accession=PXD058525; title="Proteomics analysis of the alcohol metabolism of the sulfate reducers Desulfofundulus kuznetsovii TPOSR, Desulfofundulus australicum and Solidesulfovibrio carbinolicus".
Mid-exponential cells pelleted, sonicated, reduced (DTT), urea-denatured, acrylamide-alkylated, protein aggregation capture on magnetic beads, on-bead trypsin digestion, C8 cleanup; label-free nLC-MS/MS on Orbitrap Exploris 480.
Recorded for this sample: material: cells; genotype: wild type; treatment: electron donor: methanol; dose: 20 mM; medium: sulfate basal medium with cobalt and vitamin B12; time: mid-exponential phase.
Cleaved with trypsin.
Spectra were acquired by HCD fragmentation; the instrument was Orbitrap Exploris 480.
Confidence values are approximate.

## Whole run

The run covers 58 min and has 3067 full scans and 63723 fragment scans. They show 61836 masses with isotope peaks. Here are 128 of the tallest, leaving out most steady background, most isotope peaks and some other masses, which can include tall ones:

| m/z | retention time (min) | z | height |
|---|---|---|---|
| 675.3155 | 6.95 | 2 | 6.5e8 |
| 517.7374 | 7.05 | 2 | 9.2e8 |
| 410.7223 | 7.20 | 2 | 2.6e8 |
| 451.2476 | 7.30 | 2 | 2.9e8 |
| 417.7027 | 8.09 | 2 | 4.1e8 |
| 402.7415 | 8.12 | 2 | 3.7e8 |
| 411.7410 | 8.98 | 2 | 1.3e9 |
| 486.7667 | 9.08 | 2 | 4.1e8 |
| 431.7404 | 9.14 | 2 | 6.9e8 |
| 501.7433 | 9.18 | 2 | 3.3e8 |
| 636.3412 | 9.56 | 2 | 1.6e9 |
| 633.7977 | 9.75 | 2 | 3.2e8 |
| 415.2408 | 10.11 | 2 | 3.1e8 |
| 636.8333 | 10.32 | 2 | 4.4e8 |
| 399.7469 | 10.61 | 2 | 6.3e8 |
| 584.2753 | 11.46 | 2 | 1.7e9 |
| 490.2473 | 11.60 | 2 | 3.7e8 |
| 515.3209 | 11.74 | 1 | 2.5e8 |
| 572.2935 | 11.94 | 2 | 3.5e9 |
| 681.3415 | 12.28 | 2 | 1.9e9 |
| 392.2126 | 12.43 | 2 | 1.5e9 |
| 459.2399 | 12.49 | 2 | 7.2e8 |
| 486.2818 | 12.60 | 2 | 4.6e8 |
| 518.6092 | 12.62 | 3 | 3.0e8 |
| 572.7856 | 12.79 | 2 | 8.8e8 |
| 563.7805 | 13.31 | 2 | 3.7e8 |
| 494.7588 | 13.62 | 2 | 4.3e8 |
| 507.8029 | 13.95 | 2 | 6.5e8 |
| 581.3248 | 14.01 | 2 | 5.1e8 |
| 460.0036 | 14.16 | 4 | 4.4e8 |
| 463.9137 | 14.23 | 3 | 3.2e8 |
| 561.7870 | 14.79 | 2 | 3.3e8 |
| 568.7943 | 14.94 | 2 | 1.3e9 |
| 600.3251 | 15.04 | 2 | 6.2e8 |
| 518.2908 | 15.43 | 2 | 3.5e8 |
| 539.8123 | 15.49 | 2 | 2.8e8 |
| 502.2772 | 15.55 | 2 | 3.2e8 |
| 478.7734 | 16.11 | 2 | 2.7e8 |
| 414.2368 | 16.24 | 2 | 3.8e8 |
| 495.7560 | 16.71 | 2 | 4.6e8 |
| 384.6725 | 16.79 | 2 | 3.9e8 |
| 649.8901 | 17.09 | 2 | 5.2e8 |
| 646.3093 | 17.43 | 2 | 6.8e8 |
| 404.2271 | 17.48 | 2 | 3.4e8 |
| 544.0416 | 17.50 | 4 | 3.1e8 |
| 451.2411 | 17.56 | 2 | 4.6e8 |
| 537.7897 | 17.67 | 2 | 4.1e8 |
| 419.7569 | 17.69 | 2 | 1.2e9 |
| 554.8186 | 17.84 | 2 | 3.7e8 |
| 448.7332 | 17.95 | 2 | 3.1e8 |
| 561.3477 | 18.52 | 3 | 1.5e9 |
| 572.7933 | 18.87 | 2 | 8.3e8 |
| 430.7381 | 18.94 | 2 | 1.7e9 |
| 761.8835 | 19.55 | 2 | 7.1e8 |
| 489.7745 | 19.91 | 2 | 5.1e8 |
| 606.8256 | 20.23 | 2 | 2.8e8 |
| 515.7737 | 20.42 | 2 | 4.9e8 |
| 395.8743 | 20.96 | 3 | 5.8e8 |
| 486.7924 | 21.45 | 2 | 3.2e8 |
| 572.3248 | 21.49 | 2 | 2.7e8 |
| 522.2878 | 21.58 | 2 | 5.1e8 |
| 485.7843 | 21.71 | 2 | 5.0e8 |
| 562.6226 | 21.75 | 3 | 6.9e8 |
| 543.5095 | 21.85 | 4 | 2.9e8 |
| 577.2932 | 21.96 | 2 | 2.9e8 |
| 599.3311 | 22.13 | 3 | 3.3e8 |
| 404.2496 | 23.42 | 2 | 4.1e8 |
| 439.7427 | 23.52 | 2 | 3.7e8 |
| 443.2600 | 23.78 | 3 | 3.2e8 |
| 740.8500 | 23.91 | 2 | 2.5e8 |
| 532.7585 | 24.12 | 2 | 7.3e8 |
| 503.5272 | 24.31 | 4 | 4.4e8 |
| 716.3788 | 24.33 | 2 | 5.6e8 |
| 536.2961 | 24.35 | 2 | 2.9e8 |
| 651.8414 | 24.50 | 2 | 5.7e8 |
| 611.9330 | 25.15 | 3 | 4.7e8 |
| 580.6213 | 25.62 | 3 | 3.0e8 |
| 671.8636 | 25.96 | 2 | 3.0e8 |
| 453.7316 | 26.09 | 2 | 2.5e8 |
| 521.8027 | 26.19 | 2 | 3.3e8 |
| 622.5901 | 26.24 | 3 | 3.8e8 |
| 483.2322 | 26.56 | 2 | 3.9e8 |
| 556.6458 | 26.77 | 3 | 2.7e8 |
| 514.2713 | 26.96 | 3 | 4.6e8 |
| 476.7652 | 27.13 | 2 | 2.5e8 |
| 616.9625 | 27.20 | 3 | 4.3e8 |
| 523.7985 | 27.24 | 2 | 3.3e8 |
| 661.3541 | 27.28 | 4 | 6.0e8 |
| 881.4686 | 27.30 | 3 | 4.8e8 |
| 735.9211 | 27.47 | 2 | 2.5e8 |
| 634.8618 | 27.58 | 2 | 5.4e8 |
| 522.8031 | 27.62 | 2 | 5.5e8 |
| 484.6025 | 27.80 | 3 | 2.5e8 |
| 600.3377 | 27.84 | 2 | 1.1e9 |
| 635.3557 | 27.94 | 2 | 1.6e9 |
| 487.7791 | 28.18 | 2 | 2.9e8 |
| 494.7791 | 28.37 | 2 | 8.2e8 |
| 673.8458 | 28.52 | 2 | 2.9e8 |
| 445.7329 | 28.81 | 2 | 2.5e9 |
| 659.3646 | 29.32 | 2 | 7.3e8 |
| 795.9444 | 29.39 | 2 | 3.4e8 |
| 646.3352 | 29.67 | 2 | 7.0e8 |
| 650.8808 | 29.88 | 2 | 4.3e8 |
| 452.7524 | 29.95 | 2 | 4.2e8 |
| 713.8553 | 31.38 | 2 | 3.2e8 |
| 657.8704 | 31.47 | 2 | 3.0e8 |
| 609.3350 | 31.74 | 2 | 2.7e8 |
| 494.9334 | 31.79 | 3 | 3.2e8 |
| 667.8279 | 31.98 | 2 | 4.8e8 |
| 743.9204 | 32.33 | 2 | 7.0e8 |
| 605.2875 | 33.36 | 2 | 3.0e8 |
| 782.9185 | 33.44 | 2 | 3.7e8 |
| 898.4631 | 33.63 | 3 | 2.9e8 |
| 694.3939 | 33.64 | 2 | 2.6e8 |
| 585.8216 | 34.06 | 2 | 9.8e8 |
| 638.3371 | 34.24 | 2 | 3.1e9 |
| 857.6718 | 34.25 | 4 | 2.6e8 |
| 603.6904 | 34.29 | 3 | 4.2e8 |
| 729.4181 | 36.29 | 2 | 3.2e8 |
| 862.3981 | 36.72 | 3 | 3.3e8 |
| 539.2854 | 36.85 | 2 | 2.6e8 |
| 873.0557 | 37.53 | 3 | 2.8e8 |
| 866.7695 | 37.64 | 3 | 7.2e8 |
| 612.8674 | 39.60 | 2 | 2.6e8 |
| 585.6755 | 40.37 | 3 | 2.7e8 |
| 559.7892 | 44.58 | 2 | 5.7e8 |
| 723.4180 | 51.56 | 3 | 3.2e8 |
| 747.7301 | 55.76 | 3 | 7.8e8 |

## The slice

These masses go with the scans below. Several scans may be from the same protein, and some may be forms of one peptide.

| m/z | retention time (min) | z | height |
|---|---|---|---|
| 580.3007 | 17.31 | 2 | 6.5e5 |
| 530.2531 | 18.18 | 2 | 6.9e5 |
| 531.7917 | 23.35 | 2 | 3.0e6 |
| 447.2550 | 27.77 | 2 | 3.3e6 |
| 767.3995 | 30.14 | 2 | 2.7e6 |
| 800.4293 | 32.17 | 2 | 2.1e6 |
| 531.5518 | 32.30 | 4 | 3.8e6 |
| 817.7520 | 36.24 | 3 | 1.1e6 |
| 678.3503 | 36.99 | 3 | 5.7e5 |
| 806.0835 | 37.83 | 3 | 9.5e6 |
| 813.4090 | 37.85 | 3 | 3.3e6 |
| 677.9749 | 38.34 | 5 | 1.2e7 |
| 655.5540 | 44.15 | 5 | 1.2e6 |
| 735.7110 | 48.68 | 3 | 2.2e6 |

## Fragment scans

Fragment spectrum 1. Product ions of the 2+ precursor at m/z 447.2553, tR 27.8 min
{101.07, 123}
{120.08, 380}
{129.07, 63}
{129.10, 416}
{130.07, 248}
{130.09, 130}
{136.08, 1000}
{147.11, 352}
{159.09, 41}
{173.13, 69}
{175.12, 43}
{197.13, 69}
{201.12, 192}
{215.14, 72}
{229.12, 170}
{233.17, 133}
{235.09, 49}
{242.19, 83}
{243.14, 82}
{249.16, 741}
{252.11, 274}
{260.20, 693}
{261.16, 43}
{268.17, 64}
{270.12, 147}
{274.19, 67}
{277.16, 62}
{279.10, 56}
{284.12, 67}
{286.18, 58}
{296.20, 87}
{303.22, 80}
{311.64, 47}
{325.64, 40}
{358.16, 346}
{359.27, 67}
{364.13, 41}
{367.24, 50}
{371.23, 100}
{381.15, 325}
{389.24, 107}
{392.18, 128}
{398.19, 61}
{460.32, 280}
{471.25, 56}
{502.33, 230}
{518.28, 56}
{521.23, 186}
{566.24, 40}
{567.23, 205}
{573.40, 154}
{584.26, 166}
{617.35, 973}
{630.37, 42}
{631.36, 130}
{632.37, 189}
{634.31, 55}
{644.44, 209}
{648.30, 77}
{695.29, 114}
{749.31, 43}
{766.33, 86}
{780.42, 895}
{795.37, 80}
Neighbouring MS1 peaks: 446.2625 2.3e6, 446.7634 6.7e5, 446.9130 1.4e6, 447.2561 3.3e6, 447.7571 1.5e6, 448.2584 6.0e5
Candidate peptides:
  LYDLELK [0.99]
Ion assignments:
{101.07, 123} ?
{120.08, 380} ?
{129.07, 63} ?
{129.10, 416} y1-H2O
{130.07, 248} ?
{130.09, 130} y1-NH3
{136.08, 1000} immonium Y
{147.11, 352} y1
{159.09, 41} ?
{173.13, 69} ?
{175.12, 43} ?
{197.13, 69} ?
{201.12, 192} int DL-CO
{215.14, 72} int LE-CO
{229.12, 170} int DL
{233.17, 133} ?
{235.09, 49} ?
{242.19, 83} y2-H2O
{243.14, 82} int LE
{249.16, 741} a2
{252.11, 274} ?
{260.20, 693} y2
{261.16, 43} ?
{268.17, 64} ?
{270.12, 147} ?
{274.19, 67} ?
{277.16, 62} b2
{279.10, 56} int YD
{284.12, 67} ?
{286.18, 58} ?
{296.20, 87} ?
{303.22, 80} ?
{311.64, 47} ?
{325.64, 40} ?
{358.16, 346} int DLE
{359.27, 67} ?
{364.13, 41} ?
{367.24, 50} ?
{371.23, 100} y3-H2O
{381.15, 325} ?
{389.24, 107} y3
{392.18, 128} b3
{398.19, 61} ?
{460.32, 280} ?
{471.25, 56} int DLEL
{502.33, 230} y4
{518.28, 56} ?
{521.23, 186} int YDLE
{566.24, 40} ?
{567.23, 205} ?
{573.40, 154} ?
{584.26, 166} ?
{617.35, 973} y5
{630.37, 42} ?
{631.36, 130} ?
{632.37, 189} ?
{634.31, 55} b5
{644.44, 209} ?
{648.30, 77} ?
{695.29, 114} ?
{749.31, 43} ?
{766.33, 86} ?
{780.42, 895} y6
{795.37, 80} ?
Probable second peptide in the scan: NHEWQALTVLK [z=3] - 252.11 -> b2, 359.27 -> y3, 381.15 -> b3, 460.32 -> y4, 567.23 -> b4, 573.40 -> y5, 644.44 -> y6, 695.29 -> b5, 766.33 -> b6

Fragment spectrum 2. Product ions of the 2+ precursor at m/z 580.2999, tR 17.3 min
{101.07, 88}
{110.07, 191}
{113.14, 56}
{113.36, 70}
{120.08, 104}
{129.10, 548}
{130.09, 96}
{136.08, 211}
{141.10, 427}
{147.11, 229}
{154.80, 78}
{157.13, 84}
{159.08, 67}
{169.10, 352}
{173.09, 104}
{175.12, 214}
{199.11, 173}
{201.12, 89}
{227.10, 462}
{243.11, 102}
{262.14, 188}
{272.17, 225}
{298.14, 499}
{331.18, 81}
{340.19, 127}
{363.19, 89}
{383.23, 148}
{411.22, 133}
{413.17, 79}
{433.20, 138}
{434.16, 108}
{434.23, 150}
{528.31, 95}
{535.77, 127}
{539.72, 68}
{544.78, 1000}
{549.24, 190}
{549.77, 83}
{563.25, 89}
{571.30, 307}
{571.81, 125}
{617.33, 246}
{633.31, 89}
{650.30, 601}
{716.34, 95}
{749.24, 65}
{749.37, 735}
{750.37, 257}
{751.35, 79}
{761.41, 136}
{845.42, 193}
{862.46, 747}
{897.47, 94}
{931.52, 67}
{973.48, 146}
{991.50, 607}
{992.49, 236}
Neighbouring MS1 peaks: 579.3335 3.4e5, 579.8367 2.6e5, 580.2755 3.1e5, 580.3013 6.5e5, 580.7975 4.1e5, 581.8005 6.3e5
Candidate peptides:
  APEIVTDATDK [0.99]
Ion assignments:
{101.07, 88} ?
{110.07, 191} ?
{113.14, 56} ?
{113.36, 70} ?
{120.08, 104} ?
{129.10, 548} y1-H2O
{130.09, 96} y1-NH3
{136.08, 211} ?
{141.10, 427} a2
{147.11, 229} y1
{154.80, 78} ?
{157.13, 84} ?
{159.08, 67} ?
{169.10, 352} b2
{173.09, 104} int AT
{175.12, 214} ?
{199.11, 173} int PE-CO
{201.12, 89} int VT
{227.10, 462} int PE
{243.11, 102} ?
{262.14, 188} y2
{272.17, 225} ?
{298.14, 499} b3
{331.18, 81} ?
{340.19, 127} int PEI
{363.19, 89} y3
{383.23, 148} ?
{411.22, 133} ?
{413.17, 79} ?
{433.20, 138} ?
{434.16, 108} ?
{434.23, 150} y4
{528.31, 95} ?
{535.77, 127} y10-H2O(2+)
{539.72, 68} ?
{544.78, 1000} y10(2+)
{549.24, 190} ?
{549.77, 83} ?
{563.25, 89} ?
{571.30, 307} ?
{571.81, 125} ?
{617.33, 246} ?
{633.31, 89} ?
{650.30, 601} y6
{716.34, 95} ?
{749.24, 65} ?
{749.37, 735} y7
{750.37, 257} ?
{751.35, 79} ?
{761.41, 136} ?
{845.42, 193} ?
{862.46, 747} y8
{897.47, 94} ?
{931.52, 67} ?
{973.48, 146} y9-H2O
{991.50, 607} y9
{992.49, 236} ?

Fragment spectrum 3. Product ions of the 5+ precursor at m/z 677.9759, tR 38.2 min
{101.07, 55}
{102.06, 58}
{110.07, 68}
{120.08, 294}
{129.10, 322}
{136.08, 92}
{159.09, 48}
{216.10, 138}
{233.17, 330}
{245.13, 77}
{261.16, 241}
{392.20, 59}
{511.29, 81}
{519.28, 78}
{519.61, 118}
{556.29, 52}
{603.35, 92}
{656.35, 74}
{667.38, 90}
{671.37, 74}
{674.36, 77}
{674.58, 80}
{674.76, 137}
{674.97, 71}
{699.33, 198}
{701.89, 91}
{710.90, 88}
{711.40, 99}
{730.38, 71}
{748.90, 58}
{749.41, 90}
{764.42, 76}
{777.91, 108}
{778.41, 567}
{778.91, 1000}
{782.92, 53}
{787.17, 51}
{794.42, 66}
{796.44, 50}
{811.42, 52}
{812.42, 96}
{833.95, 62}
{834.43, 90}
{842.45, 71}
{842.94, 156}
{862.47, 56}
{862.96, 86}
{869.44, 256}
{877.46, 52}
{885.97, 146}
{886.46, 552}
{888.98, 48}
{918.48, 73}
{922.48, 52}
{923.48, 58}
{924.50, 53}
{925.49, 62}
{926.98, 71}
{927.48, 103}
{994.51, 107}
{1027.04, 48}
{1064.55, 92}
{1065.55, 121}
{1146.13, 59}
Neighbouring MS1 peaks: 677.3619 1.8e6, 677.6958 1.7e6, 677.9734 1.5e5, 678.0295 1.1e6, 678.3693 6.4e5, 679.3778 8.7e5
Candidate peptides:
  KIILVDHSDLAQSLENLSKGELIGIYDHHK [0.90]
Ion assignments:
{101.07, 55} immonium Q
{102.06, 58} immonium E
{110.07, 68} immonium H
{120.08, 294} ?
{129.10, 322} y1-H2O
{136.08, 92} immonium Y
{159.09, 48} ?
{216.10, 138} ?
{233.17, 330} ?
{245.13, 77} ?
{261.16, 241} ?
{392.20, 59} ?
{511.29, 81} b9(2+)
{519.28, 78} ?
{519.61, 118} ?
{556.29, 52} ?
{603.35, 92} b11(2+)
{656.35, 74} ?
{667.38, 90} b12(2+)
{671.37, 74} ?
{674.36, 77} parent-H2O(5+)
{674.58, 80} parent-NH3(5+)
{674.76, 137} ?
{674.97, 71} ?
{699.33, 198} y5
{701.89, 91} b13-H2O(2+)
{710.90, 88} b13(2+)
{711.40, 99} b13(2+) M+1
{730.38, 71} ?
{748.90, 58} y13(2+)
{749.41, 90} y13(2+) M+1
{764.42, 76} b21(3+)
{777.91, 108} ?
{778.41, 567} ?
{778.91, 1000} ?
{782.92, 53} ?
{787.17, 51} ?
{794.42, 66} ?
{796.44, 50} y14-H2O(2+)
{811.42, 52} ?
{812.42, 96} y6
{833.95, 62} ?
{834.43, 90} ?
{842.45, 71} ?
{842.94, 156} ?
{862.47, 56} y15(2+)
{862.96, 86} y15(2+) M+1
{869.44, 256} y7
{877.46, 52} ?
{885.97, 146} ?
{886.46, 552} ?
{888.98, 48} b16(2+)
{918.48, 73} y16-NH3(2+)
{922.48, 52} ?
{923.48, 58} ?
{924.50, 53} ?
{925.49, 62} ?
{926.98, 71} y16(2+)
{927.48, 103} y16(2+) M+1
{994.51, 107} ?
{1027.04, 48} y18(2+)
{1064.55, 92} ?
{1065.55, 121} ?
{1146.13, 59} b21(2+)

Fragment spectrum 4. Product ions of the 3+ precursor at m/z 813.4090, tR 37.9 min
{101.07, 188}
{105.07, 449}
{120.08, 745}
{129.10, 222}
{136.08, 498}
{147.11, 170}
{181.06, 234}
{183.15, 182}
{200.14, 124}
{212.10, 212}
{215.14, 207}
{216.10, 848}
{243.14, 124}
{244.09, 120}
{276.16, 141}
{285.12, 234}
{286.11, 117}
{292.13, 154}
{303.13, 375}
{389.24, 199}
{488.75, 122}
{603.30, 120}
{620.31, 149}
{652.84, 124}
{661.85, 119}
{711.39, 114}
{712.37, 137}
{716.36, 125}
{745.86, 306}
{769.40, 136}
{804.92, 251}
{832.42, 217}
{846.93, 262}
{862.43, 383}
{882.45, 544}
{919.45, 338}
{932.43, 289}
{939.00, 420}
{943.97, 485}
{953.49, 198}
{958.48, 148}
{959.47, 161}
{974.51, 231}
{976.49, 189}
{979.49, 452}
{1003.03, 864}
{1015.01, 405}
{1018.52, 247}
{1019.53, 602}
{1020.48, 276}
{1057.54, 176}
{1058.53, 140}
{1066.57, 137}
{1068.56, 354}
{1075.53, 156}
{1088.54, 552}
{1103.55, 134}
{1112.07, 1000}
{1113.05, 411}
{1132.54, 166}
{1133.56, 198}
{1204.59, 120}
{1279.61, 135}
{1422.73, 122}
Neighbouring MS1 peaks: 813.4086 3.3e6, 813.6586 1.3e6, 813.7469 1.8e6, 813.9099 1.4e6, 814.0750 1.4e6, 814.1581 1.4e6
Candidate peptides: unassigned

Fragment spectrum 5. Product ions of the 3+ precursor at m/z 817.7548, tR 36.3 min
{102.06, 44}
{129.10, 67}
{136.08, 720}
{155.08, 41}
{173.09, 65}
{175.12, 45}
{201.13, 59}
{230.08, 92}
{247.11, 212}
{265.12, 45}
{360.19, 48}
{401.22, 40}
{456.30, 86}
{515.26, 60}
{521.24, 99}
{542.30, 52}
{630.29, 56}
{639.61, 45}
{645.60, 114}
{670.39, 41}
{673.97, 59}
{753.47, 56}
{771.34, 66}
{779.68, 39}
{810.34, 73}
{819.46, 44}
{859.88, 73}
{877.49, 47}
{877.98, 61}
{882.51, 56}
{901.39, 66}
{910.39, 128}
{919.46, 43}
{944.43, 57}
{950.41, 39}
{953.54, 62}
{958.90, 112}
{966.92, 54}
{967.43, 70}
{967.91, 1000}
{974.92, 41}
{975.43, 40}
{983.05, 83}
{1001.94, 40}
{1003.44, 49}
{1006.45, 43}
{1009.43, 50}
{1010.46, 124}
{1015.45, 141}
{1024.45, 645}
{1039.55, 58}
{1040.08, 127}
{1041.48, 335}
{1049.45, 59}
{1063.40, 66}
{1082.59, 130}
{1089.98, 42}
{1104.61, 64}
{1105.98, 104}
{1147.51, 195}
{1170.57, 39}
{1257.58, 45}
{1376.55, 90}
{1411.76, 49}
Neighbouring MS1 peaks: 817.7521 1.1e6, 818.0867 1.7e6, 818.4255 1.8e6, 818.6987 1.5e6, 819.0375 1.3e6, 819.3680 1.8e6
Candidate peptides:
  QRLELIEAELSQPGAWDNPER [0.99]
Ion assignments:
{102.06, 44} immonium E
{129.10, 67} ?
{136.08, 720} ?
{155.08, 41} ?
{173.09, 65} ?
{175.12, 45} y1
{201.13, 59} ?
{230.08, 92} ?
{247.11, 212} ?
{265.12, 45} ?
{360.19, 48} ?
{401.22, 40} y3
{456.30, 86} ?
{515.26, 60} y4
{521.24, 99} y9(2+)
{542.30, 52} ?
{630.29, 56} y5
{639.61, 45} ?
{645.60, 114} ?
{670.39, 41} ?
{673.97, 59} ?
{753.47, 56} b6
{771.34, 66} ?
{779.68, 39} ?
{810.34, 73} ?
{819.46, 44} ?
{859.88, 73} ?
{877.49, 47} ?
{877.98, 61} ?
{882.51, 56} b7
{901.39, 66} ?
{910.39, 128} ?
{919.46, 43} ?
{944.43, 57} y8
{950.41, 39} ?
{953.54, 62} b8
{958.90, 112} ?
{966.92, 54} ?
{967.43, 70} ?
{967.91, 1000} ?
{974.92, 41} ?
{975.43, 40} ?
{983.05, 83} ?
{1001.94, 40} ?
{1003.44, 49} ?
{1006.45, 43} ?
{1009.43, 50} ?
{1010.46, 124} ?
{1015.45, 141} ?
{1024.45, 645} y9-NH3
{1039.55, 58} ?
{1040.08, 127} ?
{1041.48, 335} y9
{1049.45, 59} ?
{1063.40, 66} ?
{1082.59, 130} b9
{1089.98, 42} ?
{1104.61, 64} ?
{1105.98, 104} ?
{1147.51, 195} ?
{1170.57, 39} ?
{1257.58, 45} ?
{1376.55, 90} ?
{1411.76, 49} ?

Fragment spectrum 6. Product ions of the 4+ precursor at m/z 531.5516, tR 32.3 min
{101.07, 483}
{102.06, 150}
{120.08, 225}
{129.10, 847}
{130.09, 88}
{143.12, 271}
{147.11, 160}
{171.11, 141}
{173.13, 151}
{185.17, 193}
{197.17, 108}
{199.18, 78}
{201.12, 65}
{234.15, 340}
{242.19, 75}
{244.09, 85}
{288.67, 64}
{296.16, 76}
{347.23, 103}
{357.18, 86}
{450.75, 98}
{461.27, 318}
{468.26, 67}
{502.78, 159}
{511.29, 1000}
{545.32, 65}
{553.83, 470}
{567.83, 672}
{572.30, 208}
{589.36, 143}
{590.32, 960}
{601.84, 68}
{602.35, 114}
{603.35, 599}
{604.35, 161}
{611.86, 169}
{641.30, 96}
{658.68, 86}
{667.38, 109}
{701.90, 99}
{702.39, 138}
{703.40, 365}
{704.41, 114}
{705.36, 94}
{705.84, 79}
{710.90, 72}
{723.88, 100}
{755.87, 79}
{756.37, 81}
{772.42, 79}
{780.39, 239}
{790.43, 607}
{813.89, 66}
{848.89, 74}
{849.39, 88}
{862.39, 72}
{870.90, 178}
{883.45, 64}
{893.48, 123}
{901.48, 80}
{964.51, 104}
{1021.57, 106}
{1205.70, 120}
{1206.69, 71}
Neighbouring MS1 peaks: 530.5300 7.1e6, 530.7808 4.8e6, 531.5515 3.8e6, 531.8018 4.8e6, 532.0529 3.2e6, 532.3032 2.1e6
Compared with scan 3, this peptide measures about 1262.67 Da lighter. The peaks in common include that scan's b9(2+), b11(2+), b12(2+) and b13(2+).
Candidate peptides:
  KIILVDHSDLAQSLENLSK [0.99]
Ion assignments:
{101.07, 483} immonium Q
{102.06, 150} immonium E
{120.08, 225} ?
{129.10, 847} y1-H2O
{130.09, 88} y1-NH3
{143.12, 271} ?
{147.11, 160} y1
{171.11, 141} ?
{173.13, 151} int SL-CO
{185.17, 193} ?
{197.17, 108} ?
{199.18, 78} ?
{201.12, 65} int SL
{234.15, 340} y2
{242.19, 75} b2
{244.09, 85} int EN
{288.67, 64} ?
{296.16, 76} ?
{347.23, 103} y3
{357.18, 86} int LEN
{450.75, 98} y8-H2O(2+)
{461.27, 318} y4
{468.26, 67} ?
{502.78, 159} b9-NH3(2+)
{511.29, 1000} b9(2+)
{545.32, 65} ?
{553.83, 470} ?
{567.83, 672} b10(2+)
{572.30, 208} y5-H2O
{589.36, 143} ?
{590.32, 960} y5
{601.84, 68} ?
{602.35, 114} ?
{603.35, 599} b11(2+)
{604.35, 161} ?
{611.86, 169} ?
{641.30, 96} ?
{658.68, 86} ?
{667.38, 109} b12(2+)
{701.90, 99} b13-H2O(2+)
{702.39, 138} b13-NH3(2+)
{703.40, 365} y6
{704.41, 114} ?
{705.36, 94} ?
{705.84, 79} ?
{710.90, 72} b13(2+)
{723.88, 100} ?
{755.87, 79} ?
{756.37, 81} ?
{772.42, 79} y7-H2O
{780.39, 239} ?
{790.43, 607} y7
{813.89, 66} ?
{848.89, 74} ?
{849.39, 88} ?
{862.39, 72} ?
{870.90, 178} ?
{883.45, 64} ?
{893.48, 123} ?
{901.48, 80} y8-NH3
{964.51, 104} ?
{1021.57, 106} b9
{1205.70, 120} b11
{1206.69, 71} ?

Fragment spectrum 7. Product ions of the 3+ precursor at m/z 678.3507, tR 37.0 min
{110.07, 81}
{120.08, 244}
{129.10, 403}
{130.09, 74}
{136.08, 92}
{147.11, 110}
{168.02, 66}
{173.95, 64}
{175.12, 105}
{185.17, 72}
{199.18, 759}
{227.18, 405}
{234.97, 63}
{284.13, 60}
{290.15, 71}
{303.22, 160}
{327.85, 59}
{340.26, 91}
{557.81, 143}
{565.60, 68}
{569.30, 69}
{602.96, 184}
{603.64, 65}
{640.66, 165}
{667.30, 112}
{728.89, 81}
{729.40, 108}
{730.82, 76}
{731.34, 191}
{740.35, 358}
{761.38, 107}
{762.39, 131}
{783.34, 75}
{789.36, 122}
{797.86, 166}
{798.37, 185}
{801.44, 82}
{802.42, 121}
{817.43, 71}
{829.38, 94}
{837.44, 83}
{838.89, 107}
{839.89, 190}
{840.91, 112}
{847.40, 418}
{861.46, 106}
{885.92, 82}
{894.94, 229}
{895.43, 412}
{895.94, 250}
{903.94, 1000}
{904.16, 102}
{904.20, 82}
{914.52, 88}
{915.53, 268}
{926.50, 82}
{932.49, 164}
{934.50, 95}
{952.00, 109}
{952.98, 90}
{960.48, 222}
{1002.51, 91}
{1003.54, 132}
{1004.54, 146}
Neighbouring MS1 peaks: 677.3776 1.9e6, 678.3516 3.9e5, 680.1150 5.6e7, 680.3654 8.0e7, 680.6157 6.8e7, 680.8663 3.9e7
Candidate peptides:
  IILVDHSDLAQSLENLSK and a calcium ion in place of two protons (+37.947 Da), position not fixed by the fragments [0.40]
  none of these [0.60]
Ion assignments:
{110.07, 81} immonium H
{120.08, 244} ?
{129.10, 403} y1-H2O
{130.09, 74} y1-NH3
{136.08, 92} ?
{147.11, 110} y1
{168.02, 66} ?
{173.95, 64} ?
{175.12, 105} ?
{185.17, 72} ?
{199.18, 759} a2
{227.18, 405} b2
{234.97, 63} ?
{284.13, 60} ?
{290.15, 71} ?
{303.22, 160} ?
{327.85, 59} ?
{340.26, 91} b3
{557.81, 143} ?
{565.60, 68} ?
{569.30, 69} ?
{602.96, 184} y16(3+)
{603.64, 65} ?
{640.66, 165} y17(3+)
{667.30, 112} ?
{728.89, 81} ?
{729.40, 108} ?
{730.82, 76} ?
{731.34, 191} y13-H2O(2+)
{740.35, 358} y13(2+)
{761.38, 107} ?
{762.39, 131} ?
{783.34, 75} ?
{789.36, 122} ?
{797.86, 166} y14(2+)
{798.37, 185} ?
{801.44, 82} ?
{802.42, 121} ?
{817.43, 71} ?
{829.38, 94} ?
{837.44, 83} ?
{838.89, 107} y15-NH3(2+)
{839.89, 190} ?
{840.91, 112} ?
{847.40, 418} y15(2+)
{861.46, 106} ?
{885.92, 82} ?
{894.94, 229} ?
{895.43, 412} y16-NH3(2+)
{895.94, 250} ?
{903.94, 1000} y16(2+)
{904.16, 102} ?
{904.20, 82} ?
{914.52, 88} ?
{915.53, 268} ?
{926.50, 82} ?
{932.49, 164} ?
{934.50, 95} ?
{952.00, 109} ?
{952.98, 90} ?
{960.48, 222} y17(2+)
{1002.51, 91} ?
{1003.54, 132} ?
{1004.54, 146} ?

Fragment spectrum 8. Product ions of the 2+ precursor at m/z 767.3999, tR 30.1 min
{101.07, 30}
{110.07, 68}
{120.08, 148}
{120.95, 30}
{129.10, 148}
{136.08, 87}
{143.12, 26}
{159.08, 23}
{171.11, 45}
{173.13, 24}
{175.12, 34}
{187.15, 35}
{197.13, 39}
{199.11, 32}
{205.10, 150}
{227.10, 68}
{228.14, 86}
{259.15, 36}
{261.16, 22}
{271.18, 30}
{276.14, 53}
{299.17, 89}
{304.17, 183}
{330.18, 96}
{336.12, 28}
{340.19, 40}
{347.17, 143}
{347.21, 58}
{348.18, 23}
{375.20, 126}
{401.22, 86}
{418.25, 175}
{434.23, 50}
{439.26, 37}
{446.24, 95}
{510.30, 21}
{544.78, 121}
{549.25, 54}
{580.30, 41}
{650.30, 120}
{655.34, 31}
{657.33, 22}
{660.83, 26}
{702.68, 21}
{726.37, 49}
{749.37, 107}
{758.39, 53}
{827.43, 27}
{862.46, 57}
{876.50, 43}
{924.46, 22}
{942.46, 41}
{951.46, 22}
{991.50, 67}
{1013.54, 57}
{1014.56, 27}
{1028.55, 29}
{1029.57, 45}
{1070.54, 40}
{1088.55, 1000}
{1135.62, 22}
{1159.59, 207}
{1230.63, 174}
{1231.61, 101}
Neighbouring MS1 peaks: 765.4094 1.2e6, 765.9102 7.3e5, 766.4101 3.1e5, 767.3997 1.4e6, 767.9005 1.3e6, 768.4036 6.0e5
Relative to scan 2, this peptide measures about 374.20 Da heavier. Recurring here: scan 2's y4, y6, y7, y8, y9 and y10(2+).
Candidate peptides:
  FGVAAPEIVTDATDK [0.99]
Ion assignments:
{101.07, 30} ?
{110.07, 68} ?
{120.08, 148} immonium F
{120.95, 30} ?
{129.10, 148} y1-H2O
{136.08, 87} ?
{143.12, 26} int VA-CO
{159.08, 23} ?
{171.11, 45} int VA
{173.13, 24} ?
{175.12, 34} ?
{187.15, 35} ?
{197.13, 39} ?
{199.11, 32} int PE-CO
{205.10, 150} b2
{227.10, 68} int PE
{228.14, 86} int GVA
{259.15, 36} ?
{261.16, 22} ?
{271.18, 30} ?
{276.14, 53} ?
{299.17, 89} int GVAA
{304.17, 183} b3
{330.18, 96} ?
{336.12, 28} ?
{340.19, 40} int PEI
{347.17, 143} ?
{347.21, 58} a4
{348.18, 23} ?
{375.20, 126} b4
{401.22, 86} ?
{418.25, 175} a5
{434.23, 50} y4
{439.26, 37} int PEIV
{446.24, 95} b5
{510.30, 21} ?
{544.78, 121} y10(2+)
{549.25, 54} y5
{580.30, 41} y11(2+)
{650.30, 120} y6
{655.34, 31} int PEIVTD
{657.33, 22} ?
{660.83, 26} ?
{702.68, 21} ?
{726.37, 49} ?
{749.37, 107} y7
{758.39, 53} parent-H2O(2+)
{827.43, 27} ?
{862.46, 57} y8
{876.50, 43} ?
{924.46, 22} ?
{942.46, 41} ?
{951.46, 22} ?
{991.50, 67} y9
{1013.54, 57} ?
{1014.56, 27} ?
{1028.55, 29} ?
{1029.57, 45} ?
{1070.54, 40} y10-H2O
{1088.55, 1000} y10
{1135.62, 22} ?
{1159.59, 207} y11
{1230.63, 174} y12
{1231.61, 101} ?

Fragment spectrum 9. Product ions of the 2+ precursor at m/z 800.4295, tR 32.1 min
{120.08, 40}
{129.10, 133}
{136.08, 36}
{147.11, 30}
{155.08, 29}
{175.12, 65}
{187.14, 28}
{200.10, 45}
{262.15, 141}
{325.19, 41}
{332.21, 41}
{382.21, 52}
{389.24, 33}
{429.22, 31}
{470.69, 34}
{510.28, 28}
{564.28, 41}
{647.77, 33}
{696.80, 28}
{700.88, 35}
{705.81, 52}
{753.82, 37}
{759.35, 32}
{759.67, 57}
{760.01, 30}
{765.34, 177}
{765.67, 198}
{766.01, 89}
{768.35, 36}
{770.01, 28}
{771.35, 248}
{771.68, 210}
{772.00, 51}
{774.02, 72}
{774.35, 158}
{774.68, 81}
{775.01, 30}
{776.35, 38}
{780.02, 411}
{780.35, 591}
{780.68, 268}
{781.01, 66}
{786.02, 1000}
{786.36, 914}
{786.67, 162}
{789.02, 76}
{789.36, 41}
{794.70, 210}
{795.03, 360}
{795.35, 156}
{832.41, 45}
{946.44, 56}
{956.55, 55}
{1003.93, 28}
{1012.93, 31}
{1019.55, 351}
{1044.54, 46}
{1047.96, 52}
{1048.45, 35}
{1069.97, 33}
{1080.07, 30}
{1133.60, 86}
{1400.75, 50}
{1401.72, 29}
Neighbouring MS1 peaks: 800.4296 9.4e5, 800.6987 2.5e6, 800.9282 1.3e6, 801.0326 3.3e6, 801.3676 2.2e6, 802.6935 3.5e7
Candidate peptides:
  AQGPLNPESAFVLEK [0.50]
  none of these [0.50]
Ion assignments:
{120.08, 40} immonium F
{129.10, 133} y1-H2O
{136.08, 36} ?
{147.11, 30} y1
{155.08, 29} ?
{175.12, 65} ?
{187.14, 28} ?
{200.10, 45} b2
{262.15, 141} ?
{325.19, 41} ?
{332.21, 41} ?
{382.21, 52} ?
{389.24, 33} y3
{429.22, 31} ?
{470.69, 34} ?
{510.28, 28} y9(2+)
{564.28, 41} b6-NH3
{647.77, 33} ?
{696.80, 28} ?
{700.88, 35} y13(2+)
{705.81, 52} ?
{753.82, 37} ?
{759.35, 32} ?
{759.67, 57} ?
{760.01, 30} ?
{765.34, 177} ?
{765.67, 198} ?
{766.01, 89} ?
{768.35, 36} ?
{770.01, 28} ?
{771.35, 248} ?
{771.68, 210} ?
{772.00, 51} ?
{774.02, 72} ?
{774.35, 158} ?
{774.68, 81} ?
{775.01, 30} ?
{776.35, 38} ?
{780.02, 411} ?
{780.35, 591} ?
{780.68, 268} ?
{781.01, 66} ?
{786.02, 1000} ?
{786.36, 914} ?
{786.67, 162} ?
{789.02, 76} ?
{789.36, 41} ?
{794.70, 210} ?
{795.03, 360} ?
{795.35, 156} ?
{832.41, 45} ?
{946.44, 56} ?
{956.55, 55} ?
{1003.93, 28} ?
{1012.93, 31} ?
{1019.55, 351} y9
{1044.54, 46} ?
{1047.96, 52} ?
{1048.45, 35} ?
{1069.97, 33} ?
{1080.07, 30} ?
{1133.60, 86} y10
{1400.75, 50} y13
{1401.72, 29} ?

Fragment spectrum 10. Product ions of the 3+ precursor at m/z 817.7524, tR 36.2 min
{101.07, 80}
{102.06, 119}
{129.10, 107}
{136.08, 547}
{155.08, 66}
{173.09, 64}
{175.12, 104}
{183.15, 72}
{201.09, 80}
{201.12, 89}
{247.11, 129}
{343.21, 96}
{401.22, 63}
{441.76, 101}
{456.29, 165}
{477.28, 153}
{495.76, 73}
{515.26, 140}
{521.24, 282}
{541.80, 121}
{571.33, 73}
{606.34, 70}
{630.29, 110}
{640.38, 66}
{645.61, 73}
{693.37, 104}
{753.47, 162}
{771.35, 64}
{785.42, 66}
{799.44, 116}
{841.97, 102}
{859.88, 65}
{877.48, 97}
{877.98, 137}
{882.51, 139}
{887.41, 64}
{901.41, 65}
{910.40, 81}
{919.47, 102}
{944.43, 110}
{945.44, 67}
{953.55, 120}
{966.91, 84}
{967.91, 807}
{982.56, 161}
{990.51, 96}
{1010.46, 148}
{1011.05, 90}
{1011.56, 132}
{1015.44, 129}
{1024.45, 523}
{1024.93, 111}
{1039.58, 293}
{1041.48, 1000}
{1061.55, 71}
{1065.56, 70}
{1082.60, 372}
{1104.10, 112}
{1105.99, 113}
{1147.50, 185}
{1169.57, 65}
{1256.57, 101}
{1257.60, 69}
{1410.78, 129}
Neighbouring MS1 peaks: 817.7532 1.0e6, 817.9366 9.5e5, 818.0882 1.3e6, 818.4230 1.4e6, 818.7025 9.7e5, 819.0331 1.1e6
Same precursor as scan 5 and at about the same time. The peaks in common include that scan's b9, y1, y3, y4, y5, y8, y9 and y9(2+).
Candidate peptides:
  QRLELIEAELSQPGAWDNPER [0.99]
Ion assignments:
{101.07, 80} a1
{102.06, 119} immonium E
{129.10, 107} ?
{136.08, 547} ?
{155.08, 66} int PG
{173.09, 64} int EA-CO
{175.12, 104} y1
{183.15, 72} ?
{201.09, 80} int EA
{201.12, 89} int LS
{247.11, 129} ?
{343.21, 96} ?
{401.22, 63} y3
{441.76, 101} b7(2+)
{456.29, 165} ?
{477.28, 153} b8(2+)
{495.76, 73} ?
{515.26, 140} y4
{521.24, 282} y9(2+)
{541.80, 121} b9(2+)
{571.33, 73} ?
{606.34, 70} ?
{630.29, 110} y5
{640.38, 66} b5
{645.61, 73} ?
{693.37, 104} ?
{753.47, 162} b6
{771.35, 64} ?
{785.42, 66} ?
{799.44, 116} ?
{841.97, 102} ?
{859.88, 65} ?
{877.48, 97} ?
{877.98, 137} ?
{882.51, 139} b7
{887.41, 64} y7
{901.41, 65} ?
{910.40, 81} ?
{919.47, 102} ?
{944.43, 110} y8
{945.44, 67} ?
{953.55, 120} b8
{966.91, 84} ?
{967.91, 807} ?
{982.56, 161} ?
{990.51, 96} ?
{1010.46, 148} ?
{1011.05, 90} ?
{1011.56, 132} ?
{1015.44, 129} ?
{1024.45, 523} y9-NH3
{1024.93, 111} ?
{1039.58, 293} ?
{1041.48, 1000} y9
{1061.55, 71} ?
{1065.56, 70} b9-NH3
{1082.60, 372} b9
{1104.10, 112} ?
{1105.99, 113} ?
{1147.50, 185} ?
{1169.57, 65} ?
{1256.57, 101} y11
{1257.60, 69} ?
{1410.78, 129} b12

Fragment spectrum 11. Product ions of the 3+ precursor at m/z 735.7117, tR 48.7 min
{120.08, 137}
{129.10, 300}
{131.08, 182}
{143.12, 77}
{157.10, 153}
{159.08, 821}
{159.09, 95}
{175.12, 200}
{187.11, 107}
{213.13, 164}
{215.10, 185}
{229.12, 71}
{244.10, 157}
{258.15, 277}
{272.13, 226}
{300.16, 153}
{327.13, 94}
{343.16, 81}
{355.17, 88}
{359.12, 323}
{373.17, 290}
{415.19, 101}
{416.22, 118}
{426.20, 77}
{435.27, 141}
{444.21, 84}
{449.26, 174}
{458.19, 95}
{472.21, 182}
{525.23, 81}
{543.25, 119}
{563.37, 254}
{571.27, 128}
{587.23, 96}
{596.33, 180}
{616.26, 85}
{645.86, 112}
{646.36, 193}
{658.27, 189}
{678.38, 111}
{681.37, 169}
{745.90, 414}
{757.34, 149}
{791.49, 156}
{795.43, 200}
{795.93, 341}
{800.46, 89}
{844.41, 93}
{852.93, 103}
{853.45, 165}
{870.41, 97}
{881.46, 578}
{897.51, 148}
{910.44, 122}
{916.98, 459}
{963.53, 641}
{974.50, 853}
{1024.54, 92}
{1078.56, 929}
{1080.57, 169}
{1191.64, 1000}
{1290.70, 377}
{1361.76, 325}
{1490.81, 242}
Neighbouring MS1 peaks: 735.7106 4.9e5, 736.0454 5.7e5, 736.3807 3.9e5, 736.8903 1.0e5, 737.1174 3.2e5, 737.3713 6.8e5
Candidate peptides:
  TGVDAGDVEAVLDGDLDKFIR [0.99]
Ion assignments:
{120.08, 137} immonium F
{129.10, 300} int GV-CO
{131.08, 182} a2
{143.12, 77} ?
{157.10, 153} int GV
{159.08, 821} b2
{159.09, 95} ?
{175.12, 200} y1
{187.11, 107} int VD-CO
{213.13, 164} ?
{215.10, 185} int VD
{229.12, 71} int VE
{244.10, 157} int DAG
{258.15, 277} b3
{272.13, 226} int GVD
{300.16, 153} int VEA
{327.13, 94} ?
{343.16, 81} int GVDA
{355.17, 88} b4-H2O
{359.12, 323} int DAGD
{373.17, 290} b4
{415.19, 101} int DVEA
{416.22, 118} a5
{426.20, 77} b5-H2O
{435.27, 141} y3
{444.21, 84} b5
{449.26, 174} ?
{458.19, 95} ?
{472.21, 182} ?
{525.23, 81} ?
{543.25, 119} ?
{563.37, 254} y4
{571.27, 128} ?
{587.23, 96} ?
{596.33, 180} y10(2+)
{616.26, 85} b7
{645.86, 112} y11(2+)
{646.36, 193} ?
{658.27, 189} ?
{678.38, 111} ?
{681.37, 169} y12(2+)
{745.90, 414} y13(2+)
{757.34, 149} ?
{791.49, 156} y6
{795.43, 200} y14(2+)
{795.93, 341} y14(2+) M+1
{800.46, 89} ?
{844.41, 93} ?
{852.93, 103} y15(2+)
{853.45, 165} ?
{870.41, 97} ?
{881.46, 578} y16(2+)
{897.51, 148} ?
{910.44, 122} ?
{916.98, 459} y17(2+)
{963.53, 641} y8
{974.50, 853} y18(2+)
{1024.54, 92} ?
{1078.56, 929} y9
{1080.57, 169} ?
{1191.64, 1000} y10
{1290.70, 377} y11
{1361.76, 325} y12
{1490.81, 242} y13

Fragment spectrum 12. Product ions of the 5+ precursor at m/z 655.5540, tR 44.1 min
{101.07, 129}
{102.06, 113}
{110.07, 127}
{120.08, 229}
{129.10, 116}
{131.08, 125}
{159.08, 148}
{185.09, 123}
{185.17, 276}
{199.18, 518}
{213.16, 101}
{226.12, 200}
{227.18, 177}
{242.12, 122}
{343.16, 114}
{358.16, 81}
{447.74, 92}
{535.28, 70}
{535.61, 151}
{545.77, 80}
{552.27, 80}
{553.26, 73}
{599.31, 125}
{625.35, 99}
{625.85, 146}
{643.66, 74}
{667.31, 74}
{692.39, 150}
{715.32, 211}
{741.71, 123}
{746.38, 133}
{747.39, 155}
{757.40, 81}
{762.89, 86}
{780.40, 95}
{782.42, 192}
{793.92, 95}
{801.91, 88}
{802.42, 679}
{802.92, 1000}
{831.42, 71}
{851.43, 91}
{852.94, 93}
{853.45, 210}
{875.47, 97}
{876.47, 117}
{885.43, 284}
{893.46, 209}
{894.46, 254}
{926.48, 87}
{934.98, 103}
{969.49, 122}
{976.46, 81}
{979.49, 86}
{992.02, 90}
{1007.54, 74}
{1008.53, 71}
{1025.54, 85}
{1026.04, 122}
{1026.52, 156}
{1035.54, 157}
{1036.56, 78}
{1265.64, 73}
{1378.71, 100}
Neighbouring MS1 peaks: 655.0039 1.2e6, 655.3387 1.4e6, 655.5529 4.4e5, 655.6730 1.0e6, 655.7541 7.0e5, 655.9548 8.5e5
Candidate peptides:
  IILVDHSDLAQSLENLSKGELIGIYDH(ox)HK [0.20]
  IILVDHSDLAQSLENLSKGELIGIYDHH(ox)K [0.20]
  none of these [0.60]
These differ only in where the modification sits.
Ion assignments, assuming the first:
{101.07, 129} immonium Q
{102.06, 113} immonium E
{110.07, 127} immonium H
{120.08, 229} ?
{129.10, 116} y1-H2O
{131.08, 125} ?
{159.08, 148} ?
{185.09, 123} ?
{185.17, 276} ?
{199.18, 518} a2
{213.16, 101} ?
{226.12, 200} ?
{227.18, 177} b2
{242.12, 122} ?
{343.16, 114} ?
{358.16, 81} y5(2+)
{447.74, 92} ?
{535.28, 70} ?
{535.61, 151} ?
{545.77, 80} ?
{552.27, 80} ?
{553.26, 73} ?
{599.31, 125} ?
{625.35, 99} ?
{625.85, 146} ?
{643.66, 74} ?
{667.31, 74} ?
{692.39, 150} ?
{715.32, 211} y5
{741.71, 123} ?
{746.38, 133} ?
{747.39, 155} ?
{757.40, 81} ?
{762.89, 86} ?
{780.40, 95} ?
{782.42, 192} ?
{793.92, 95} ?
{801.91, 88} ?
{802.42, 679} ?
{802.92, 1000} ?
{831.42, 71} ?
{851.43, 91} ?
{852.94, 93} ?
{853.45, 210} ?
{875.47, 97} b8-H2O
{876.47, 117} ?
{885.43, 284} y7
{893.46, 209} b8
{894.46, 254} ?
{926.48, 87} y16-NH3(2+)
{934.98, 103} y16(2+)
{969.49, 122} ?
{976.46, 81} ?
{979.49, 86} ?
{992.02, 90} ?
{1007.54, 74} ?
{1008.53, 71} b19-H2O(2+)
{1025.54, 85} ?
{1026.04, 122} y18-H2O(2+)
{1026.52, 156} y18-NH3(2+)
{1035.54, 157} ?
{1036.56, 78} ?
{1265.64, 73} ?
{1378.71, 100} ?

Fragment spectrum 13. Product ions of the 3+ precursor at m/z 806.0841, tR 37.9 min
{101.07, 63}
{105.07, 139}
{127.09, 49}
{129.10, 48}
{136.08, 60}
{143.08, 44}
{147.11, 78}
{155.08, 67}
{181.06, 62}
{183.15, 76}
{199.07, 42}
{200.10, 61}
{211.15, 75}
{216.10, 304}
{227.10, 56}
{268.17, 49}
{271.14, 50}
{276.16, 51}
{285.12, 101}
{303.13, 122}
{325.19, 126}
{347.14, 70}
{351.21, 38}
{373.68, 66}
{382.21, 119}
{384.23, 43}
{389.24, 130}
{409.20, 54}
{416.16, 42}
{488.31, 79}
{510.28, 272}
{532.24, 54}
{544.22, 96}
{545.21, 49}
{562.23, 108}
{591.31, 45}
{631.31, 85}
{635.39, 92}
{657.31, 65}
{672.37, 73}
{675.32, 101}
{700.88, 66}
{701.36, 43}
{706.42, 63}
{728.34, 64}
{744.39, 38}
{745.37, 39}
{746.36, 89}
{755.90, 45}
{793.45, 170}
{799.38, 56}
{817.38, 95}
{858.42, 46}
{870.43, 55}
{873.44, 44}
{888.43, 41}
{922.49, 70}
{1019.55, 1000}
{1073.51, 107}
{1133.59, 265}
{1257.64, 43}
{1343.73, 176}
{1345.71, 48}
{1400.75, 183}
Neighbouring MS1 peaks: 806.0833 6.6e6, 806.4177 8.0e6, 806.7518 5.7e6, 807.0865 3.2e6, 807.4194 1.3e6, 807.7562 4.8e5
Candidate peptides:
  SQSMGAIAAAQGPLNPESAFVLEK [0.99]
Ion assignments:
{101.07, 63} immonium Q
{105.07, 139} ?
{127.09, 49} int GP-CO
{129.10, 48} y1-H2O
{136.08, 60} ?
{143.08, 44} int AA
{147.11, 78} y1
{155.08, 67} int GP
{181.06, 62} ?
{183.15, 76} int PL-CO
{199.07, 42} b2-NH3
{200.10, 61} int AQ
{211.15, 75} int PL
{216.10, 304} b2
{227.10, 56} int PE
{268.17, 49} int GPL
{271.14, 50} int AAQ
{276.16, 51} y2
{285.12, 101} b3-H2O
{303.13, 122} b3
{325.19, 126} int PLN
{347.14, 70} int QSM
{351.21, 38} ?
{373.68, 66} ?
{382.21, 119} int GPLN
{384.23, 43} ?
{389.24, 130} y3
{409.20, 54} ?
{416.16, 42} b4-H2O
{488.31, 79} y4
{510.28, 272} y9(2+)
{532.24, 54} int PESAF
{544.22, 96} b6-H2O
{545.21, 49} b6-NH3
{562.23, 108} b6
{591.31, 45} ?
{631.31, 85} int PESAFV
{635.39, 92} y5
{657.31, 65} b7-H2O
{672.37, 73} y12(2+)
{675.32, 101} b7
{700.88, 66} y13(2+)
{701.36, 43} ?
{706.42, 63} y6
{728.34, 64} b8-H2O
{744.39, 38} ?
{745.37, 39} ?
{746.36, 89} b8
{755.90, 45} y14-H2O(2+)
{793.45, 170} y7
{799.38, 56} b9-H2O
{817.38, 95} b9
{858.42, 46} ?
{870.43, 55} b10-H2O
{873.44, 44} ?
{888.43, 41} b10
{922.49, 70} y8
{1019.55, 1000} y9
{1073.51, 107} b12
{1133.59, 265} y10
{1257.64, 43} ?
{1343.73, 176} y12
{1345.71, 48} ?
{1400.75, 183} y13

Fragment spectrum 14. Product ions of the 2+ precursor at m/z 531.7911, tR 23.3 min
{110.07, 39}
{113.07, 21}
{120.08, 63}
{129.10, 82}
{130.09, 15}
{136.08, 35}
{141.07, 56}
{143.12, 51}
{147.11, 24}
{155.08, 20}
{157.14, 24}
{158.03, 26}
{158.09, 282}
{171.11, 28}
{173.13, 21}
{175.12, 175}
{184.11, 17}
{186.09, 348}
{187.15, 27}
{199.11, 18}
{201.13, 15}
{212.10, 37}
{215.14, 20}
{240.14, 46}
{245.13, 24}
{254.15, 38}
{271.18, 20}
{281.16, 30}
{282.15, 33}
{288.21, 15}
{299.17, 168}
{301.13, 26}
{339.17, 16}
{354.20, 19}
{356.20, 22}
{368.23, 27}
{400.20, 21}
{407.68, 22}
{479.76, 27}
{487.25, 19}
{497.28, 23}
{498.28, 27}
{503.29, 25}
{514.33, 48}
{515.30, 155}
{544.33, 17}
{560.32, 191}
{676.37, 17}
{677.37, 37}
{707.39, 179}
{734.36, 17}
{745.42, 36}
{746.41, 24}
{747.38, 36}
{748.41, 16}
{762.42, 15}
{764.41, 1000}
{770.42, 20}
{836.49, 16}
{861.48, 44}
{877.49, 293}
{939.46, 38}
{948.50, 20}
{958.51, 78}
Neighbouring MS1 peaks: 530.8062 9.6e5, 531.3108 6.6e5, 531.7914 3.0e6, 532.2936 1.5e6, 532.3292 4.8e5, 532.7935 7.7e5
Candidate peptides:
  NAIGFGSQIR [0.99]
Ion assignments:
{110.07, 39} ?
{113.07, 21} ?
{120.08, 63} immonium F
{129.10, 82} ?
{130.09, 15} ?
{136.08, 35} ?
{141.07, 56} ?
{143.12, 51} int IG-CO
{147.11, 24} ?
{155.08, 20} ?
{157.14, 24} ?
{158.03, 26} ?
{158.09, 282} a2
{171.11, 28} int IG
{173.13, 21} ?
{175.12, 175} y1
{184.11, 17} ?
{186.09, 348} b2
{187.15, 27} ?
{199.11, 18} ?
{201.13, 15} ?
{212.10, 37} ?
{215.14, 20} ?
{240.14, 46} ?
{245.13, 24} ?
{254.15, 38} ?
{271.18, 20} a3
{281.16, 30} b3-H2O
{282.15, 33} b3-NH3
{288.21, 15} y2
{299.17, 168} b3
{301.13, 26} ?
{339.17, 16} b4-NH3
{354.20, 19} y6(2+)
{356.20, 22} b4
{368.23, 27} ?
{400.20, 21} ?
{407.68, 22} ?
{479.76, 27} ?
{487.25, 19} ?
{497.28, 23} ?
{498.28, 27} ?
{503.29, 25} ?
{514.33, 48} ?
{515.30, 155} ?
{544.33, 17} ?
{560.32, 191} y5
{676.37, 17} ?
{677.37, 37} ?
{707.39, 179} y6
{734.36, 17} ?
{745.42, 36} ?
{746.41, 24} ?
{747.38, 36} y7-NH3
{748.41, 16} ?
{762.42, 15} ?
{764.41, 1000} y7
{770.42, 20} ?
{836.49, 16} ?
{861.48, 44} ?
{877.49, 293} y8
{939.46, 38} ?
{948.50, 20} ?
{958.51, 78} ?

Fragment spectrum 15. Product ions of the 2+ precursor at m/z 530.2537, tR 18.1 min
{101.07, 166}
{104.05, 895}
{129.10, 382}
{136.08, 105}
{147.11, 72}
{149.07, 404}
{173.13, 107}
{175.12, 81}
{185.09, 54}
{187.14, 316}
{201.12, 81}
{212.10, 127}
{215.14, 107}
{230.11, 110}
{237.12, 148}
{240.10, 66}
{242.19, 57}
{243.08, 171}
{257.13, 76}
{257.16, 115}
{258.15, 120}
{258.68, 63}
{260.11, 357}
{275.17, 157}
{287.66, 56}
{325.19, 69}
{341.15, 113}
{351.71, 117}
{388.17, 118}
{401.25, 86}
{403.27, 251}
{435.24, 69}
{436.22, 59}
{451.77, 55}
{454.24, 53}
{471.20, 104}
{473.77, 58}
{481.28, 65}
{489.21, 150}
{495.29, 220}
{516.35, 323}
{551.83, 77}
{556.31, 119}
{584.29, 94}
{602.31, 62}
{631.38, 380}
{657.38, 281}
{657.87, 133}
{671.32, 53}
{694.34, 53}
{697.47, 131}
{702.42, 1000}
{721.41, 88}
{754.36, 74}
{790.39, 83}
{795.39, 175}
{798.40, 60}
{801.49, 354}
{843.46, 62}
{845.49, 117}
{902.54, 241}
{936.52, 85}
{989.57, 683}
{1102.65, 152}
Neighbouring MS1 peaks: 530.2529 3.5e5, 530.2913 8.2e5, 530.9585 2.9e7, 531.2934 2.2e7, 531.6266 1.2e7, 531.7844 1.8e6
Candidate peptides:
  TYTMQPYR [0.90]
Ion assignments:
{101.07, 166} immonium Q
{104.05, 895} immonium M
{129.10, 382} ?
{136.08, 105} immonium Y
{147.11, 72} ?
{149.07, 404} ?
{173.13, 107} ?
{175.12, 81} y1
{185.09, 54} ?
{187.14, 316} ?
{201.12, 81} ?
{212.10, 127} ?
{215.14, 107} ?
{230.11, 110} ?
{237.12, 148} a2
{240.10, 66} ?
{242.19, 57} ?
{243.08, 171} ?
{257.13, 76} ?
{257.16, 115} ?
{258.15, 120} ?
{258.68, 63} ?
{260.11, 357} ?
{275.17, 157} ?
{287.66, 56} ?
{325.19, 69} ?
{341.15, 113} ?
{351.71, 117} ?
{388.17, 118} ?
{401.25, 86} ?
{403.27, 251} ?
{435.24, 69} y3
{436.22, 59} ?
{451.77, 55} ?
{454.24, 53} ?
{471.20, 104} ?
{473.77, 58} ?
{481.28, 65} ?
{489.21, 150} ?
{495.29, 220} ?
{516.35, 323} ?
{551.83, 77} ?
{556.31, 119} ?
{584.29, 94} ?
{602.31, 62} ?
{631.38, 380} ?
{657.38, 281} ?
{657.87, 133} ?
{671.32, 53} ?
{694.34, 53} y5
{697.47, 131} ?
{702.42, 1000} ?
{721.41, 88} ?
{754.36, 74} ?
{790.39, 83} ?
{795.39, 175} y6
{798.40, 60} ?
{801.49, 354} ?
{843.46, 62} ?
{845.49, 117} ?
{902.54, 241} ?
{936.52, 85} ?
{989.57, 683} ?
{1102.65, 152} ?
Probable second peptide in the scan: MQQTISTVADIKQK [z=3] - 147.11 -> y1, 260.11 -> b2, 275.17 -> y2, 388.17 -> b3, 403.27 -> y3, 489.21 -> b4, 516.35 -> y4, 631.38 -> y5, 702.42 -> y6, 801.49 -> y7, 902.54 -> y8, 989.57 -> y9, 1102.65 -> y10

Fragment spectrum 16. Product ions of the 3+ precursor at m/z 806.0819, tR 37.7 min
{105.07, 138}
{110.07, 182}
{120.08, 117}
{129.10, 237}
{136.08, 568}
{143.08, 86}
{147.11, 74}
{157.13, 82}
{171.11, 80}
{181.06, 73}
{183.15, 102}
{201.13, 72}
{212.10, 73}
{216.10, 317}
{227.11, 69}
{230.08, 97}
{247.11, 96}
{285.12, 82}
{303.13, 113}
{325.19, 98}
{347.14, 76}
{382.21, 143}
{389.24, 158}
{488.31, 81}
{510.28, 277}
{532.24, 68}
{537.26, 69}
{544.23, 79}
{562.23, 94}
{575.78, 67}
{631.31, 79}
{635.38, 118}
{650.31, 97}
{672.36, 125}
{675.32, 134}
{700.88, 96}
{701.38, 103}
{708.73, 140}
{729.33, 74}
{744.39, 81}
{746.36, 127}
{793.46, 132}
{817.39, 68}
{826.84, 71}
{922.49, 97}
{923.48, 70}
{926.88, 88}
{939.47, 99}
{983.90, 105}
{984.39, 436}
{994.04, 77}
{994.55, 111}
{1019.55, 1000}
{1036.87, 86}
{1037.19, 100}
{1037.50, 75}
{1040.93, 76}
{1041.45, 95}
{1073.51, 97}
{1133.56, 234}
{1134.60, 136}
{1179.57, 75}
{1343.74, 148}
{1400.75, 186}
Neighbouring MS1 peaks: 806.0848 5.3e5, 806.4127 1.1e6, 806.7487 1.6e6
Same precursor as scan 13 and at about the same time. Recurring here: scan 13's y7, y8, y9, y9(2+), y12, y12(2+), y13 and y13(2+).
Candidate peptides:
  SQSMGAIAAAQGPLNPESAFVLEK [0.99]
Ion assignments:
{105.07, 138} ?
{110.07, 182} ?
{120.08, 117} immonium F
{129.10, 237} y1-H2O
{136.08, 568} ?
{143.08, 86} int AA
{147.11, 74} y1
{157.13, 82} ?
{171.11, 80} ?
{181.06, 73} ?
{183.15, 102} ?
{201.13, 72} ?
{212.10, 73} int NP
{216.10, 317} b2
{227.11, 69} int PE
{230.08, 97} ?
{247.11, 96} ?
{285.12, 82} b3-H2O
{303.13, 113} b3
{325.19, 98} int PLN
{347.14, 76} int QSM
{382.21, 143} int GPLN
{389.24, 158} y3
{488.31, 81} y4
{510.28, 277} y9(2+)
{532.24, 68} int PESAF
{537.26, 69} ?
{544.23, 79} b6-H2O
{562.23, 94} b6
{575.78, 67} ?
{631.31, 79} int PESAFV
{635.38, 118} y5
{650.31, 97} ?
{672.36, 125} y12(2+)
{675.32, 134} b7
{700.88, 96} y13(2+)
{701.38, 103} y13(2+) M+1
{708.73, 140} ?
{729.33, 74} b8-NH3
{744.39, 81} ?
{746.36, 127} b8
{793.46, 132} y7
{817.39, 68} b9
{826.84, 71} ?
{922.49, 97} y8
{923.48, 70} ?
{926.88, 88} ?
{939.47, 99} ?
{983.90, 105} ?
{984.39, 436} ?
{994.04, 77} ?
{994.55, 111} ?
{1019.55, 1000} y9
{1036.87, 86} ?
{1037.19, 100} ?
{1037.50, 75} ?
{1040.93, 76} ?
{1041.45, 95} ?
{1073.51, 97} b12
{1133.56, 234} ?
{1134.60, 136} ?
{1179.57, 75} ?
{1343.74, 148} y12
{1400.75, 186} y13

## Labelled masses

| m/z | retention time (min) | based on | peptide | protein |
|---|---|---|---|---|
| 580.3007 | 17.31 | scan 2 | APEIVTDATDK | inorganic diphosphatase (A0A4P6HRG7) |
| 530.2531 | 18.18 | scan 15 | TYTMQPYR | prfB |
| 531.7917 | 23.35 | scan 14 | NAIGFGSQIR | prfB |
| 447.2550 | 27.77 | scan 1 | LYDLELK | prfB |
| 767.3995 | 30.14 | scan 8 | FGVAAPEIVTDATDK | inorganic diphosphatase (A0A4P6HRG7) |
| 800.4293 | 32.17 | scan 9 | AQGPLNPESAFVLEK (only a guess) | inorganic diphosphatase (A0A4P6HRG7), if the peptide is right |
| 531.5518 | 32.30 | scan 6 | KIILVDHSDLAQSLENLSK | inorganic diphosphatase (A0A4P6HRG7) |
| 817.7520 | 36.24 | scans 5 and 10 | QRLELIEAELSQPGAWDNPER | prfB |
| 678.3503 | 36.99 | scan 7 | IILVDHSDLAQSLENLSK with a calcium ion in place of two protons (+37.947 Da); the site is not settled (only a guess) | inorganic diphosphatase (A0A4P6HRG7), if the peptide is right |
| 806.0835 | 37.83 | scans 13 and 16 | SQSMGAIAAAQGPLNPESAFVLEK | inorganic diphosphatase (A0A4P6HRG7) |
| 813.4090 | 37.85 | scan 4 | unlabelled | - |
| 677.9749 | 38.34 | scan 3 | KIILVDHSDLAQSLENLSKGELIGIYDHHK | inorganic diphosphatase (A0A4P6HRG7) |
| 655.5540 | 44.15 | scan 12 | IILVDHSDLAQSLENLSKGELIGIYDH(ox)HK (only a guess) | inorganic diphosphatase (A0A4P6HRG7), if the peptide is right |
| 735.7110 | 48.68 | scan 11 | TGVDAGDVEAVLDGDLDKFIR | prfB |

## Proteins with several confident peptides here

- Scans 1, 5, 10, 11, 14 and 15: 5 peptides of Peptide chain release factor 2 (prfB, A0A4P6HL41, Solidesulfovibrio carbinolicus). These scans cover residues 29-49, 291-297, 311-328 and 335-355 of its 367 residues.
- Scans 2, 3, 6, 8, 13 and 16: 5 peptides of inorganic diphosphatase (C3Y92_11915, A0A4P6HRG7, Solidesulfovibrio carbinolicus). These scans cover residues 29-97 of its 306 residues. Scans 7, 9 and 12 may belong here too.